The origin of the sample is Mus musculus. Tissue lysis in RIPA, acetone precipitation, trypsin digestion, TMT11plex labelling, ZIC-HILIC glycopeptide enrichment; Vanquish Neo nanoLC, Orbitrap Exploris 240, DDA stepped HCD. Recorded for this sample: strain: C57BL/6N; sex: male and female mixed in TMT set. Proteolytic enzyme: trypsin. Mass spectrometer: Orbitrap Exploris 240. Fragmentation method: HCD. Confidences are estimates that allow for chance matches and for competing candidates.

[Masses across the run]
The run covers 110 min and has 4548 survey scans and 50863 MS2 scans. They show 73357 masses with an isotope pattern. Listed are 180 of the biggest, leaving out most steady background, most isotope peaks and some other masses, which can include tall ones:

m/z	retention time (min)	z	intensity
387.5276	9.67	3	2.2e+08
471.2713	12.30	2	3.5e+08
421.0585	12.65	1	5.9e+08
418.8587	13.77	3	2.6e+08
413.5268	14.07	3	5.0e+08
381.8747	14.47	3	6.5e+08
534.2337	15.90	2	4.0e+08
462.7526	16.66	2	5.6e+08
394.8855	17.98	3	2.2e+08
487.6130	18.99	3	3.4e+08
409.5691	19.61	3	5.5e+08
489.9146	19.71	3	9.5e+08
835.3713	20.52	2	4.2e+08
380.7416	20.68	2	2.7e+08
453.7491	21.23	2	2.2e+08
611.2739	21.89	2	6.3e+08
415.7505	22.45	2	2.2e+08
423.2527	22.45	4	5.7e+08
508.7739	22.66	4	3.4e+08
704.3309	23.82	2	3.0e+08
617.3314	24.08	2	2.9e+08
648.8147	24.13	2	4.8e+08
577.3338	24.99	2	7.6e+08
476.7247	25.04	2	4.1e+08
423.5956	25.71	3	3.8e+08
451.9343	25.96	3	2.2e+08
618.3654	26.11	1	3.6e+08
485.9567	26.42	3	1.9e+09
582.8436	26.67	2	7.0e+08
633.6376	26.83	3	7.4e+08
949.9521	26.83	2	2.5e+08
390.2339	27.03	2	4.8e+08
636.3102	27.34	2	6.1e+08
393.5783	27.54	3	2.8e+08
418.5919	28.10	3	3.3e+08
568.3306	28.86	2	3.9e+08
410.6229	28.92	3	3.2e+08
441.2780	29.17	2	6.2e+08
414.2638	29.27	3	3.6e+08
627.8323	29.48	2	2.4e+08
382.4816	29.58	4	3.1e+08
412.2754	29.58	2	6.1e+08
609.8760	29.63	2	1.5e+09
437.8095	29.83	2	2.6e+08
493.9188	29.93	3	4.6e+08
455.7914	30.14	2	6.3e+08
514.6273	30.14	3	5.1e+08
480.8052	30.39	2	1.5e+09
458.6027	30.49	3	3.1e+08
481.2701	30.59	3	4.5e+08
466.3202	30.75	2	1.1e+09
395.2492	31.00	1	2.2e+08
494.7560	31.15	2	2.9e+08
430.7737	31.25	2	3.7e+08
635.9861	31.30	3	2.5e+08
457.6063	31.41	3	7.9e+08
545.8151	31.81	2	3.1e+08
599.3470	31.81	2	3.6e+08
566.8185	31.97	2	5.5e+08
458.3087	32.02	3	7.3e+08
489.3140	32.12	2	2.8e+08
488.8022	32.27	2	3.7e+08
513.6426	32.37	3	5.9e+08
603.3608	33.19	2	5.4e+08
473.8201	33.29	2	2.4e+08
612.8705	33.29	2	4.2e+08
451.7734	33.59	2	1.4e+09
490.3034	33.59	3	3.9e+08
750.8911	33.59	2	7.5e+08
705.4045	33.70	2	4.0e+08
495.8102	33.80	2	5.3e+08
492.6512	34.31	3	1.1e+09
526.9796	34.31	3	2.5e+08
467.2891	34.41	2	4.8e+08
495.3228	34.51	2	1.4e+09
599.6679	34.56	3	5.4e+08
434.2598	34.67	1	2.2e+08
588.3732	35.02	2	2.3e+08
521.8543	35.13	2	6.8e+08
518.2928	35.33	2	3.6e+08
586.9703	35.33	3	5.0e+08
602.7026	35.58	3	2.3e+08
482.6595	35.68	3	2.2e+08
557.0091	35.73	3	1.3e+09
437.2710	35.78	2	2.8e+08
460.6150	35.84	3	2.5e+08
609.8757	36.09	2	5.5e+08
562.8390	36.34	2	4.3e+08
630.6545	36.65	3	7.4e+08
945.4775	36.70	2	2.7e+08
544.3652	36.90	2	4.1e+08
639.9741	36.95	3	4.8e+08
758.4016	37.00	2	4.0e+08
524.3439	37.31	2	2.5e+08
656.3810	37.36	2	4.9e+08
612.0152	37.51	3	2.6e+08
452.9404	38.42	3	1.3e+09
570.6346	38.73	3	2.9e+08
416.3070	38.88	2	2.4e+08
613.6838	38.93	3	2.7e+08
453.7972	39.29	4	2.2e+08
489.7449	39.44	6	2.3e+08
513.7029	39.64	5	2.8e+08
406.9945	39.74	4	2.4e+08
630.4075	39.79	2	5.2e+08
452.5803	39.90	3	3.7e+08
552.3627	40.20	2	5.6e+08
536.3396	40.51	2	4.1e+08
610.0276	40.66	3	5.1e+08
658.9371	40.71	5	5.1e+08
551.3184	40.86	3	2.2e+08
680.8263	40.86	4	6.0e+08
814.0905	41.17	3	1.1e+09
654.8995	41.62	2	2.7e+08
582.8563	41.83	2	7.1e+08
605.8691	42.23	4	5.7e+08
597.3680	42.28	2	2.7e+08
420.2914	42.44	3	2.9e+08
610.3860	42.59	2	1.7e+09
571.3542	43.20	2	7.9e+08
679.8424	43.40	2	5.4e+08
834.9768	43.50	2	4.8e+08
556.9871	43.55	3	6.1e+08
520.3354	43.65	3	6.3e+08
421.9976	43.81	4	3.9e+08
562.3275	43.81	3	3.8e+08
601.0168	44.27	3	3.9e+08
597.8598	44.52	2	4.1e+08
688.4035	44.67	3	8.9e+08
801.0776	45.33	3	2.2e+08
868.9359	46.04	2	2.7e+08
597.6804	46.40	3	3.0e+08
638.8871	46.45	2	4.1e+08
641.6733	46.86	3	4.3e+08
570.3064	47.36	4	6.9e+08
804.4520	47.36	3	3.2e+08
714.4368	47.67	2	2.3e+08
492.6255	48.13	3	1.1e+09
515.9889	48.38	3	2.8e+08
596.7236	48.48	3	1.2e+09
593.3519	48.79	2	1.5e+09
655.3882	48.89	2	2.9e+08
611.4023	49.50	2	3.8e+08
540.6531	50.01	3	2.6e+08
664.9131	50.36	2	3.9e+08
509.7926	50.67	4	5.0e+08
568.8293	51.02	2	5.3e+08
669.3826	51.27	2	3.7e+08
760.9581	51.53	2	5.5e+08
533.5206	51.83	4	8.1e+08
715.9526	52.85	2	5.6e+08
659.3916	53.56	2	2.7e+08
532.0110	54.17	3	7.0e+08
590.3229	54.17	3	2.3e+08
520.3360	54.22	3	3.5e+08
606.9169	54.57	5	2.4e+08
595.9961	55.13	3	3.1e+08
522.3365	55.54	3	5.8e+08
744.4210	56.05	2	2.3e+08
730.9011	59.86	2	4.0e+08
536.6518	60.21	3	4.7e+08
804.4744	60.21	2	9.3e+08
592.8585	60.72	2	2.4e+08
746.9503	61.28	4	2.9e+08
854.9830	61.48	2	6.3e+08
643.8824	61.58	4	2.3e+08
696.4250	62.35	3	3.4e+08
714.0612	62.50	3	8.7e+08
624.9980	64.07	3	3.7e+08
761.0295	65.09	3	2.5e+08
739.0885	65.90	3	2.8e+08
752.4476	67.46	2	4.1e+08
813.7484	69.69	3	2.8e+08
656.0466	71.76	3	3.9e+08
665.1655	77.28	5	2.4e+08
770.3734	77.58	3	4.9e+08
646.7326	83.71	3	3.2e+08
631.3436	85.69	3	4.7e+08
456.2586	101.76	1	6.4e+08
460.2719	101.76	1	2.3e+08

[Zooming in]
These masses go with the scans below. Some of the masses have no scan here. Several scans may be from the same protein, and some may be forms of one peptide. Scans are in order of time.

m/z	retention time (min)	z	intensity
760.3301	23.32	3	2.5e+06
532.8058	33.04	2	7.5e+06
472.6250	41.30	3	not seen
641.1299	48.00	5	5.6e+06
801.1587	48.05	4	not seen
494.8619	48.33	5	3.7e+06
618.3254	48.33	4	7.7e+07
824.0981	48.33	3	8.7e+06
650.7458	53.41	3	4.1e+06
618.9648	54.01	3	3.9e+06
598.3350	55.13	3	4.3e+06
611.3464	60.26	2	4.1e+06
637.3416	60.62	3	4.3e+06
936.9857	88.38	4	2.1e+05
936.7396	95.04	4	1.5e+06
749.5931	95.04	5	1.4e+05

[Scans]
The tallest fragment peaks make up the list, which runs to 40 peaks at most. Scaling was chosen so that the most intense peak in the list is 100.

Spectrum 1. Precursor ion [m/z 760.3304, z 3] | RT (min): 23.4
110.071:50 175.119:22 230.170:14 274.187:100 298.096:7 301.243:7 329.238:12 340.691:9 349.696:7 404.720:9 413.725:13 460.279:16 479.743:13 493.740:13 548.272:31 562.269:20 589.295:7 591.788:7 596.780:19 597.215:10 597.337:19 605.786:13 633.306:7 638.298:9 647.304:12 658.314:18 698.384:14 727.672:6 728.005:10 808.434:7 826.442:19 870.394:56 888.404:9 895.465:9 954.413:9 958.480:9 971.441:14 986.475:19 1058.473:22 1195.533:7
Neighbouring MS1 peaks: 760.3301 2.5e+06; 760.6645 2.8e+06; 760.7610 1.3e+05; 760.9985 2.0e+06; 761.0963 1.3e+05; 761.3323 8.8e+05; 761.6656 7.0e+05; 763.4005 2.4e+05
Potential peptides:
1) [TMT6plex]-VMHTQC[Carbamidomethyl]HSTPDS[Phospho]AEDVR, probability 50%
2) [TMT6plex]-VMHTQC[Carbamidomethyl]HST[Phospho]PDSAEDVR, probability 45%
Fragment annotation (best match): 110.071 imm. H; 175.119 y1; 230.170 tag ion; 274.187 y2; 298.096 C[Carbamidomethyl]H internal; 301.243 a1; 329.238 b1; 340.691 b4-H2O(2+); 349.696 b4(2+); 404.720 b5-H2O(2+); 413.725 b5(2+); 460.279 b2; 493.740 b6(2+); 562.269 b7(2+); 589.295 y5; 596.780 b8-H2O(2+); 597.337 b3; 605.786 b8(2+); 647.304 b9-H2O(2+); 658.314 y6-H3PO4; 698.384 b4; 727.672 p-H3PO4(3+); 728.005 p-H3PO4(3+) isotope; 808.434 b5-H2O; 826.442 b5; 870.394 y8-H3PO4; 954.413 b15-H3PO4(2+); 958.480 a6; 971.441 y9-H3PO4; 986.475 b6; 1058.473 y10-H3PO4; 1195.533 y11-H3PO4

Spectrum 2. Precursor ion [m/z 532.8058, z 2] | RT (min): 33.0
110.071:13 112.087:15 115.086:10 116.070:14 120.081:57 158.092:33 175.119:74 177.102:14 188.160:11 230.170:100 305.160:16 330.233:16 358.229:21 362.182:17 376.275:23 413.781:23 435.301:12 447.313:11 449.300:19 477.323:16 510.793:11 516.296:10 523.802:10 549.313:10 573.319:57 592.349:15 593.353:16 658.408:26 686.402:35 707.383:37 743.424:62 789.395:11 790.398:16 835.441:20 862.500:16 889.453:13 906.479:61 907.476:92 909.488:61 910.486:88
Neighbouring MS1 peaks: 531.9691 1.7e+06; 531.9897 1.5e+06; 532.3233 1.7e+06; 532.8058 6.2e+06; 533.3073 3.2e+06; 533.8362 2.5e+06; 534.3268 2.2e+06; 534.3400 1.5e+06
Potential peptides:
1) [TMT6plex]-QGTGLGFR, probability 99%
Fragment annotation: 112.087 imm. R-NH3; 120.081 imm. F; 158.092 y1-NH3; 175.119 y1; 230.170 tag ion; 305.160 y2-NH3; 330.233 a1; 358.229 b1; 362.182 y3-NH3; 516.296 b3; 523.802 p-H2O(2+); 549.313 y5; 573.319 b4; 658.408 a5; 686.402 b5; 707.383 y7; 743.424 b6

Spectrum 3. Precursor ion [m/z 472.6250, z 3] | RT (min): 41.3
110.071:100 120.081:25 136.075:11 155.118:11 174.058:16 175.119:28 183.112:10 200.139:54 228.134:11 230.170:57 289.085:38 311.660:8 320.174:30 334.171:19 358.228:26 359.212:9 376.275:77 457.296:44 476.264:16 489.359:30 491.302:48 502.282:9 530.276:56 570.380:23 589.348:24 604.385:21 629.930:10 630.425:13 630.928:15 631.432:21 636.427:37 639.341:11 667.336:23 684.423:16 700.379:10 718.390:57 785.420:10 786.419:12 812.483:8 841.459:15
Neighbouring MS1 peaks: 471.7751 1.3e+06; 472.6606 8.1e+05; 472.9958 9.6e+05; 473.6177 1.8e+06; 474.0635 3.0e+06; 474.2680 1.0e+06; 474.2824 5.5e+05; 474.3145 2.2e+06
Potential peptides:
1) [TMT6plex]-QVLNQIDK[TMT6plex], probability 99%
Fragment annotation: 230.170 tag ion; 358.228 b1; 376.275 y1; 457.296 b2; 491.302 y2; 570.380 b3; 604.385 y3; 684.423 b4; 812.483 b5

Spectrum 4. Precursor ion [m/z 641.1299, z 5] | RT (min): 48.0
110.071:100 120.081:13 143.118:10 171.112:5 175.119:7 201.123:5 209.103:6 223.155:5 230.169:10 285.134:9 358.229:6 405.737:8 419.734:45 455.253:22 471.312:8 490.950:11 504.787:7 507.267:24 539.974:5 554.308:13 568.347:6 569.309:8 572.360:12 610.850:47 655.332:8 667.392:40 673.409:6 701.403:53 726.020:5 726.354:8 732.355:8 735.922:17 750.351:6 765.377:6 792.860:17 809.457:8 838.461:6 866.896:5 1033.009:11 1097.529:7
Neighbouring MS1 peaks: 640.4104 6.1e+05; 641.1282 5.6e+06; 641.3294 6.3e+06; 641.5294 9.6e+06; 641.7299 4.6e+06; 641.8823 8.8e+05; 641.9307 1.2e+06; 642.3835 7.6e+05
Potential peptides:
1) [TMT6plex]-QLTEHAVEGDC[Carbamidomethyl]DFHILK[TMT6plex]QDGQFR, probability 99%
Fragment annotation: 110.071 imm. H; 120.081 imm. F; 143.118 AV-CO internal; 171.112 AV internal; 175.119 y1; 209.103 HA internal; 230.169 tag ion; 285.134 FH internal; 358.229 b1; 419.734 b5(2+); 455.253 b6(2+); 471.312 b2; 490.950 y10(3+); 504.787 b7(2+); 507.267 y4; 539.974 y11(3+); 554.308 y7(2+); 569.309 b8(2+); 572.360 b3; 610.850 y8(2+); 655.332 b10(2+); 667.392 y9(2+); 673.409 a4; 701.403 b4; 735.922 y10(2+); 750.351 y6; 792.860 b12(2+); 809.457 y11(2+); 838.461 b5; 1033.009 y15(2+); 1097.529 y16(2+)

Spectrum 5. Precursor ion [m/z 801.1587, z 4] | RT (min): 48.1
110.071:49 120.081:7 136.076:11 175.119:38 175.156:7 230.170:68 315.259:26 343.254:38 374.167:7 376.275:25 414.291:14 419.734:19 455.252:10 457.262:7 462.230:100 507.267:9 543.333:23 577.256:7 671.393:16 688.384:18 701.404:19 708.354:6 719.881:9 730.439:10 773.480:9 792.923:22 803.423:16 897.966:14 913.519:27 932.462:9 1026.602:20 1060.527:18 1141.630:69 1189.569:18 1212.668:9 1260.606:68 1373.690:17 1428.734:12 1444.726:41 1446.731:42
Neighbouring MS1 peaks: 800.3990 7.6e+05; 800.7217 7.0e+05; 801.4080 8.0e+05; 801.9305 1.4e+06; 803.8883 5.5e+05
Same neutral mass as scan 4, at another charge and at about the same time. Recurring here: that scan's b4, b5(2+), b6(2+), y1 and y4.
Potential peptides:
1) [TMT6plex]-QLTEHAVEGDC[Carbamidomethyl]DFHILK[TMT6plex]QDGQFR, probability 60%
Fragment annotation: 110.071 imm. H; 120.081 imm. F; 175.119 y1; 230.170 tag ion; 419.734 b5(2+); 455.252 b6(2+); 507.267 y4; 701.404 b4

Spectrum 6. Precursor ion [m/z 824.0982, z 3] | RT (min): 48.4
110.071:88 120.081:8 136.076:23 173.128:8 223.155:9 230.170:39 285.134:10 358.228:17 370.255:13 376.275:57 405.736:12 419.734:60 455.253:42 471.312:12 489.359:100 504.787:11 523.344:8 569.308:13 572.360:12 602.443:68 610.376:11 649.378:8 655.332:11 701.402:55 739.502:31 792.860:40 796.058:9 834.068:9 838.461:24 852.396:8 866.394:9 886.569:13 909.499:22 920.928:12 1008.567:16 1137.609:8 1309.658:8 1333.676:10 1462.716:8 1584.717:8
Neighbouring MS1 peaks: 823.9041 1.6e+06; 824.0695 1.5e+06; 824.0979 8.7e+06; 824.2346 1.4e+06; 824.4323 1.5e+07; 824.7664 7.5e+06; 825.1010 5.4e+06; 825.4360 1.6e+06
Compared with scan 4, this peptide measures about 731.34 Da lighter. The peaks in common include that scan's b4, b5, b5(2+), b6(2+), b7(2+), b8(2+), b10(2+) and b12(2+). Shifted by that mass, divided by the ion's charge: scan 4's y10(2+) to 370.255 (y4(2+) here).
Potential peptides:
1) [TMT6plex]-QLTEHAVEGDC[Carbamidomethyl]DFHILK[TMT6plex], probability 99%
Fragment annotation: 110.071 imm. H; 120.081 imm. F; 230.170 tag ion; 285.134 FH internal; 358.228 b1; 370.255 y4(2+); 376.275 y1; 419.734 b5(2+); 455.253 b6(2+); 471.312 b2; 489.359 y2; 504.787 b7(2+); 569.308 b8(2+); 572.360 b3; 602.443 y3; 655.332 b10(2+); 701.402 b4; 739.502 y4; 792.860 b12(2+); 838.461 b5; 866.394 b13(2+); 886.569 y5; 909.499 b6; 1008.567 b7; 1137.609 b8; 1309.658 b10; 1333.676 y9; 1462.716 y10; 1584.717 b12

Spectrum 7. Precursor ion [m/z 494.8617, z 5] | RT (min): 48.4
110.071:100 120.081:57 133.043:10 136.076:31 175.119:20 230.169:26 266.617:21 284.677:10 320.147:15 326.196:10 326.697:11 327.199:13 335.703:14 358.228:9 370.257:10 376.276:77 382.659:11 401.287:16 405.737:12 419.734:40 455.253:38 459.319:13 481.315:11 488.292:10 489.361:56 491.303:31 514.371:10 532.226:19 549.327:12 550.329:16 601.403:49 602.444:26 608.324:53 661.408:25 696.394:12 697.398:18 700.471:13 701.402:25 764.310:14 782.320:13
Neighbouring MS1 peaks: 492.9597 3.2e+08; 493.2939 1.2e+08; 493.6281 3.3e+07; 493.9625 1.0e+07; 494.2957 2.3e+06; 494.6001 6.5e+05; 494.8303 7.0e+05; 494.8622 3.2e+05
The same neutral mass as scan 6, in a different charge state and at about the same time. Shared peaks include scan 6's b1, b4, b5(2+), b6(2+), y1, y2, y3 and y4(2+).
Potential peptides:
1) [TMT6plex]-QLTEHAVEGDC[Carbamidomethyl]DFHILK[TMT6plex], probability 99%
Fragment annotation: 110.071 imm. H; 120.081 imm. F; 133.043 imm. C(cam); 230.169 tag ion; 358.228 b1; 370.257 y4(2+); 376.276 y1; 419.734 b5(2+); 455.253 b6(2+); 489.361 y2; 602.444 y3; 701.402 b4

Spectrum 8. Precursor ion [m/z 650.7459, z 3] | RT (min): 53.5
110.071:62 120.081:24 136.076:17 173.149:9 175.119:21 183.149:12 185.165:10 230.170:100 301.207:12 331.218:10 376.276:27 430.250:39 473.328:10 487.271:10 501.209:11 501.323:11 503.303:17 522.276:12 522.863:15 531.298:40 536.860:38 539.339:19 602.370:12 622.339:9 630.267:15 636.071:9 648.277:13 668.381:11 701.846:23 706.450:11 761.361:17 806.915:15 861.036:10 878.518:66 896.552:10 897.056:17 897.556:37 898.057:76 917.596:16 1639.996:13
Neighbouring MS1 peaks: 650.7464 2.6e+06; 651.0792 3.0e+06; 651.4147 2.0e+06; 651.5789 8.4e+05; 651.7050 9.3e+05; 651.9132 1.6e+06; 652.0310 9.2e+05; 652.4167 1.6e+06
Potential peptides:
1) [TMT6plex]-TGITLK[TMT6plex]PLEYK[TMT6plex], probability 99%
Fragment annotation: 136.076 imm. Y; 230.170 tag ion; 331.218 b1; 376.276 y1; 473.328 a3; 501.323 b3; 536.860 b6(2+); 539.339 y2; 602.370 b4; 668.381 y3; 706.450 b9(2+); 878.518 y5

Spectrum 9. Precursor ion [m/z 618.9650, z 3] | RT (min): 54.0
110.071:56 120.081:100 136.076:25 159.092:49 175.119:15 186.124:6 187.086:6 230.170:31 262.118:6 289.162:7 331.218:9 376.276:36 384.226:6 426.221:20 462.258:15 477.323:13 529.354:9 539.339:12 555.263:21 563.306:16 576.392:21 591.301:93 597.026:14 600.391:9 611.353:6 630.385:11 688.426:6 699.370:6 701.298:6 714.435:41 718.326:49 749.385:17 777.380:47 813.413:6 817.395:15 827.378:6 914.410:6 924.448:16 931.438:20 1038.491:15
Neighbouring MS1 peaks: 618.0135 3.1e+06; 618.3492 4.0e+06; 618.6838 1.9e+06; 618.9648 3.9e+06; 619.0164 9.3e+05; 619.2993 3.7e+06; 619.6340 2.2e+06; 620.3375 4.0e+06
Potential peptides:
1) [TMT6plex]-TMEWFNVYEHNR, probability 99%
Fragment annotation: 110.071 imm. H; 120.081 imm. F; 136.076 imm. Y; 159.092 imm. W; 175.119 y1; 230.170 tag ion; 262.118 FN internal; 289.162 y2; 331.218 b1; 426.221 y3; 462.258 b2; 555.263 y4; 563.306 a3; 591.301 b3; 701.298 y5-NH3; 718.326 y5; 749.385 a4; 777.380 b4; 817.395 y6; 914.410 y7-NH3; 924.448 b5; 931.438 y7; 1038.491 b6

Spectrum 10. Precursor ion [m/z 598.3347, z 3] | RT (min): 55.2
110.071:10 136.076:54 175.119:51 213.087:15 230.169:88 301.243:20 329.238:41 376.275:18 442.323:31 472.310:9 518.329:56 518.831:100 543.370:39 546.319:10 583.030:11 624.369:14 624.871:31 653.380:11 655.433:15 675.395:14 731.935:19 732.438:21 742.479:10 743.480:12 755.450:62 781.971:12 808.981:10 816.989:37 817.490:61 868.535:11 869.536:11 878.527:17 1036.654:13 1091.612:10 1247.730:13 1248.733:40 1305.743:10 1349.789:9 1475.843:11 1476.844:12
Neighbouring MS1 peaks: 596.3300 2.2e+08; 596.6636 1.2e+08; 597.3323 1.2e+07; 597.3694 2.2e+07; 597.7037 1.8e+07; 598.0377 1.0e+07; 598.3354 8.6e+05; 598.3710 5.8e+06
Potential peptides:
1) [TMT6plex]-VVVAGYTAALNC[Carbamidomethyl]AVR, probability 60%
Fragment annotation: 136.076 imm. Y; 175.119 y1; 230.169 tag ion; 301.243 a1; 329.238 b1; 655.433 b5
Probably co-isolated: [TMT6plex]-VLTPDLYNK[TMT6plex]LR (3+), giving 442.323 b2; 543.370 b3; 755.450 b5; 868.535 b6; 1247.730 y8

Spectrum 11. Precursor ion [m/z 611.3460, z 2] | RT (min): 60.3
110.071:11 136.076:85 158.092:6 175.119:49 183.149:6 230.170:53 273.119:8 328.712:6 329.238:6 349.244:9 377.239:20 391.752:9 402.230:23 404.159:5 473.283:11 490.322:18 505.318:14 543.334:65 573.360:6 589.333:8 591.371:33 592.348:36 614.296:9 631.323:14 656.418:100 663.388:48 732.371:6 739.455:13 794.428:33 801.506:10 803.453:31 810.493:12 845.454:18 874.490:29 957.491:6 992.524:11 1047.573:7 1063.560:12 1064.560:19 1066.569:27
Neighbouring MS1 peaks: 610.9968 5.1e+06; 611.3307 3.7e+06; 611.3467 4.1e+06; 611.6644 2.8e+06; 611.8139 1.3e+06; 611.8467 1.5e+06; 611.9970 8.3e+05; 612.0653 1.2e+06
Potential peptides:
1) [TMT6plex]-FLTPLMDR, probability 99%
Fragment annotation: 158.092 y1-NH3; 175.119 y1; 230.170 tag ion; 273.119 y2-NH3; 349.244 a1; 377.239 b1; 404.159 y3-NH3; 490.322 b2; 573.360 b3-H2O; 591.371 b3; 614.296 y5-NH3; 631.323 y5; 732.371 y6; 801.506 b5; 845.454 y7; 1047.573 b7
Probably co-isolated: [TMT6plex]-VVDLM[Oxidation]AYMASK[TMT6plex]E (3+), giving 505.318 y2; 543.334 b3; 592.348 y3; 656.418 b4; 663.388 y4; 794.428 y5; 803.453 b5; 874.490 b6; 957.491 y6

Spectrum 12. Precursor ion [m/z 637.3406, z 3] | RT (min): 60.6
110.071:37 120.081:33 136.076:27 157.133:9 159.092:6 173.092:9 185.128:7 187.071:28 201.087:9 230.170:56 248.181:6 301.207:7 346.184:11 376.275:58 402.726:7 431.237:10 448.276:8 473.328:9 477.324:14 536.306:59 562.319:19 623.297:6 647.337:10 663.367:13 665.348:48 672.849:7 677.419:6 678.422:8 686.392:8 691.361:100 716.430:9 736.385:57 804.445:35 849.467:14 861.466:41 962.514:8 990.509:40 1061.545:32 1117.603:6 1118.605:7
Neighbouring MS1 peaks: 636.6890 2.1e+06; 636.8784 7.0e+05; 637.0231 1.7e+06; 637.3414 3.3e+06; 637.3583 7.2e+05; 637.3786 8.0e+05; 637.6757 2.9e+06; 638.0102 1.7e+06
Potential peptides:
1) [TMT6plex]-AFNELGEALAEC[Carbamidomethyl]K[TMT6plex], probability 99%
Fragment annotation: 120.081 imm. F; 157.133 AL-CO internal; 173.092 EA-CO internal; 185.128 AL internal; 187.071 GE internal; 201.087 EA internal; 230.170 tag ion; 301.207 b1; 376.275 y1; 448.276 b2; 536.306 y2; 562.319 b3; 647.337 y3-H2O; 663.367 a4; 665.348 y3; 691.361 b4; 736.385 y4; 804.445 b5; 849.467 y5; 861.466 b6; 962.514 a7; 990.509 b7; 1061.545 b8

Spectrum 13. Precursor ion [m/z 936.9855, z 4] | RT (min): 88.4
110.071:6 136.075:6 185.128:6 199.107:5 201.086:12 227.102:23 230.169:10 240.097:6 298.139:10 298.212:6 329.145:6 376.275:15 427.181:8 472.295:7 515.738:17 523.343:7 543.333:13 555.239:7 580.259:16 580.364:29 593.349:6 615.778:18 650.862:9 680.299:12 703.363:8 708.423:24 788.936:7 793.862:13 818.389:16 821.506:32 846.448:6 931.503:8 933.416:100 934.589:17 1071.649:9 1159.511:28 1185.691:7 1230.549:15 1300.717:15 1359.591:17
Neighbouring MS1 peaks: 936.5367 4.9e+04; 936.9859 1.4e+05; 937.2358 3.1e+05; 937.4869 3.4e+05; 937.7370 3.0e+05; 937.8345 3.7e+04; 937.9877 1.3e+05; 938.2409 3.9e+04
Potential peptides:
1) [TMT6plex]-ELAC[Carbamidomethyl]DDPEAEQVALLAVDYLN[Deamidated]NHLLQGFK[TMT6plex], probability 98%
Fragment annotation: 110.071 imm. H; 136.075 imm. Y; 185.128 LA internal; 199.107 PE-CO internal; 201.086 EA internal; 227.102 PE internal; 230.169 tag ion; 298.139 PEA internal; 298.212 ALL internal; 329.145 AEQ internal; 376.275 y1; 427.181 PEAE internal; 472.295 b2; 523.343 y2; 543.333 b3; 555.239 PEAEQ internal; 580.364 y3; 593.349 y8(2+); 650.862 y9(2+); 703.363 b4; 708.423 y4; 788.936 y11(2+); 818.389 b5; 821.506 y5; 846.448 y12(2+); 931.503 y14(2+); 933.416 b6; 934.589 y6; 1071.649 y7; 1159.511 b8; 1185.691 y8; 1230.549 b9; 1300.717 y9; 1359.591 b10

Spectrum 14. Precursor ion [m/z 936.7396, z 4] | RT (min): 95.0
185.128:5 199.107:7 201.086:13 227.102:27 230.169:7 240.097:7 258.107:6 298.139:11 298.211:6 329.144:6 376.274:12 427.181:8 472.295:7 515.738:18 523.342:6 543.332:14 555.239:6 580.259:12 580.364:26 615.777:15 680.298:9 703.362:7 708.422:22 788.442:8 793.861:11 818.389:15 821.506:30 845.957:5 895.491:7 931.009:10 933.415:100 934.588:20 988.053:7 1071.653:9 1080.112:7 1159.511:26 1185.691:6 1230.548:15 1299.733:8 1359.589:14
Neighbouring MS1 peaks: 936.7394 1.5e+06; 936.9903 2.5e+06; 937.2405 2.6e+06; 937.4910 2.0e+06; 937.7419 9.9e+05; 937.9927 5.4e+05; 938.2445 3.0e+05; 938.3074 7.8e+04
Compared with scan 13, the neutral mass is about 0.98 Da lighter. Shared peaks include scan 13's y1, y2, y3, y4, y5, y6, y7 and y8. Moved by the same mass, divided by the ion's charge: scan 13's y9 to 1299.733, y11(2+) to 788.442, y12(2+) to 845.957, y14(2+) to 931.009.
Potential peptides:
1) [TMT6plex]-ELAC[Carbamidomethyl]DDPEAEQVALLAVDYLNNHLLQGFK[TMT6plex], probability 99%
Fragment annotation: 185.128 LA internal; 199.107 PE-CO internal; 201.086 EA internal; 227.102 PE internal; 230.169 tag ion; 240.097 EQ-H2O internal; 258.107 EQ internal; 298.139 PEA internal; 298.211 ALL internal; 329.144 AEQ internal; 376.274 y1; 427.181 PEAE internal; 472.295 b2; 523.342 y2; 543.332 b3; 555.239 PEAEQ internal; 580.364 y3; 703.362 b4; 708.422 y4; 788.442 y11(2+); 818.389 b5; 821.506 y5; 845.957 y12(2+); 895.491 y13(2+); 931.009 y14(2+); 933.415 b6; 934.588 y6; 1071.653 y7; 1159.511 b8; 1185.691 y8; 1230.548 b9; 1299.733 y9; 1359.589 b10

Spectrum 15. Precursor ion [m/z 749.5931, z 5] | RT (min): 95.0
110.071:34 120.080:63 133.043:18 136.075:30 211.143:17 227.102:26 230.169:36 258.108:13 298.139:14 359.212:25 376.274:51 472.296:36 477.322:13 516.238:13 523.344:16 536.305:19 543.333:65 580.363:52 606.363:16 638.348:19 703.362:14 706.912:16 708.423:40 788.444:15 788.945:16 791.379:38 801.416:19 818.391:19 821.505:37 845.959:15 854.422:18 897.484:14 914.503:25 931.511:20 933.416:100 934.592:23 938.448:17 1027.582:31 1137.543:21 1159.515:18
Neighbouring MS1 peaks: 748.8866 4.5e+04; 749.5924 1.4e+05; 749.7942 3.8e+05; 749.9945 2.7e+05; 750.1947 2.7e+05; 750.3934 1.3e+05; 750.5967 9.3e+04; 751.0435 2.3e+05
The same neutral mass as scan 14, in a different charge state and at about the same time. Recurring here: that scan's y1, y2, y3, y4, y5, y6, y11(2+) and y12(2+).
Potential peptides:
1) [TMT6plex]-ELAC[Carbamidomethyl]DDPEAEQVALLAVDYLNNHLLQGFK[TMT6plex], probability 99%
Fragment annotation: 110.071 imm. H; 120.080 imm. F; 133.043 imm. C(cam); 136.075 imm. Y; 227.102 PE internal; 230.169 tag ion; 258.108 EQ internal; 298.139 PEA internal; 359.212 b1; 376.274 y1; 472.296 b2; 523.344 y2; 543.333 b3; 580.363 y3; 703.362 b4; 706.912 y10(2+); 708.423 y4; 788.444 y11(2+); 788.945 y11(2+) isotope; 818.391 b5; 821.505 y5; 845.959 y12(2+); 933.416 b6; 934.592 y6; 1159.515 b8

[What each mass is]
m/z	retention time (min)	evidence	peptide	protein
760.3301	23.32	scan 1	[TMT6plex]-VMHTQC[Carbamidomethyl]HSTPDS[Phospho]AEDVR (site uncertain)	Ahsg
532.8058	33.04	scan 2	[TMT6plex]-QGTGLGFR	Ahsg
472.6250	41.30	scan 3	[TMT6plex]-QVLNQIDK[TMT6plex]	Ahsg
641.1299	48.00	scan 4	[TMT6plex]-QLTEHAVEGDC[Carbamidomethyl]DFHILK[TMT6plex]QDGQFR	Ahsg
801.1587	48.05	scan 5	[TMT6plex]-QLTEHAVEGDC[Carbamidomethyl]DFHILK[TMT6plex]QDGQFR (uncertain)	Ahsg, if the peptide is right
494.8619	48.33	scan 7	[TMT6plex]-QLTEHAVEGDC[Carbamidomethyl]DFHILK[TMT6plex]	Ahsg
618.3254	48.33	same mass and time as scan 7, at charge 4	[TMT6plex]-QLTEHAVEGDC[Carbamidomethyl]DFHILK[TMT6plex]	Ahsg
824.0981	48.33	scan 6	[TMT6plex]-QLTEHAVEGDC[Carbamidomethyl]DFHILK[TMT6plex]	Ahsg
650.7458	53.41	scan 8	[TMT6plex]-TGITLK[TMT6plex]PLEYK[TMT6plex]	Mybpc2
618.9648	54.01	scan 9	[TMT6plex]-TMEWFNVYEHNR	Mybpc2
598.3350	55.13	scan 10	[TMT6plex]-VVVAGYTAALNC[Carbamidomethyl]AVR (uncertain)	Mybpc2, if the peptide is right
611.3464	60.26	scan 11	[TMT6plex]-FLTPLMDR	Mybpc2
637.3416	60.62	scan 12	[TMT6plex]-AFNELGEALAEC[Carbamidomethyl]K[TMT6plex]	Mybpc2
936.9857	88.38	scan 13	[TMT6plex]-ELAC[Carbamidomethyl]DDPEAEQVALLAVDYLN[Deamidated]NHLLQGFK[TMT6plex]	Ahsg
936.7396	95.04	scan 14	[TMT6plex]-ELAC[Carbamidomethyl]DDPEAEQVALLAVDYLNNHLLQGFK[TMT6plex]	Ahsg
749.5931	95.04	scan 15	[TMT6plex]-ELAC[Carbamidomethyl]DDPEAEQVALLAVDYLNNHLLQGFK[TMT6plex]	Ahsg

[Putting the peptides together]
- Scans 1, 2, 3, 4, 6, 7, 13, 14 and 15: 6 peptides of Alpha-2-HS-glycoprotein (Ahsg, P29699). These scans cover residues 21-65 and 104-143 of its 345 residues. Scan 5 may belong here too.
- Scans 8, 9, 11 and 12: 4 peptides of Myosin-binding protein C, fast-type (Mybpc2, Q5XKE0). These scans cover residues 971-982, 1025-1035, 1045-1052 and 1117-1129 of its 1136 residues. Scan 10 may belong here too.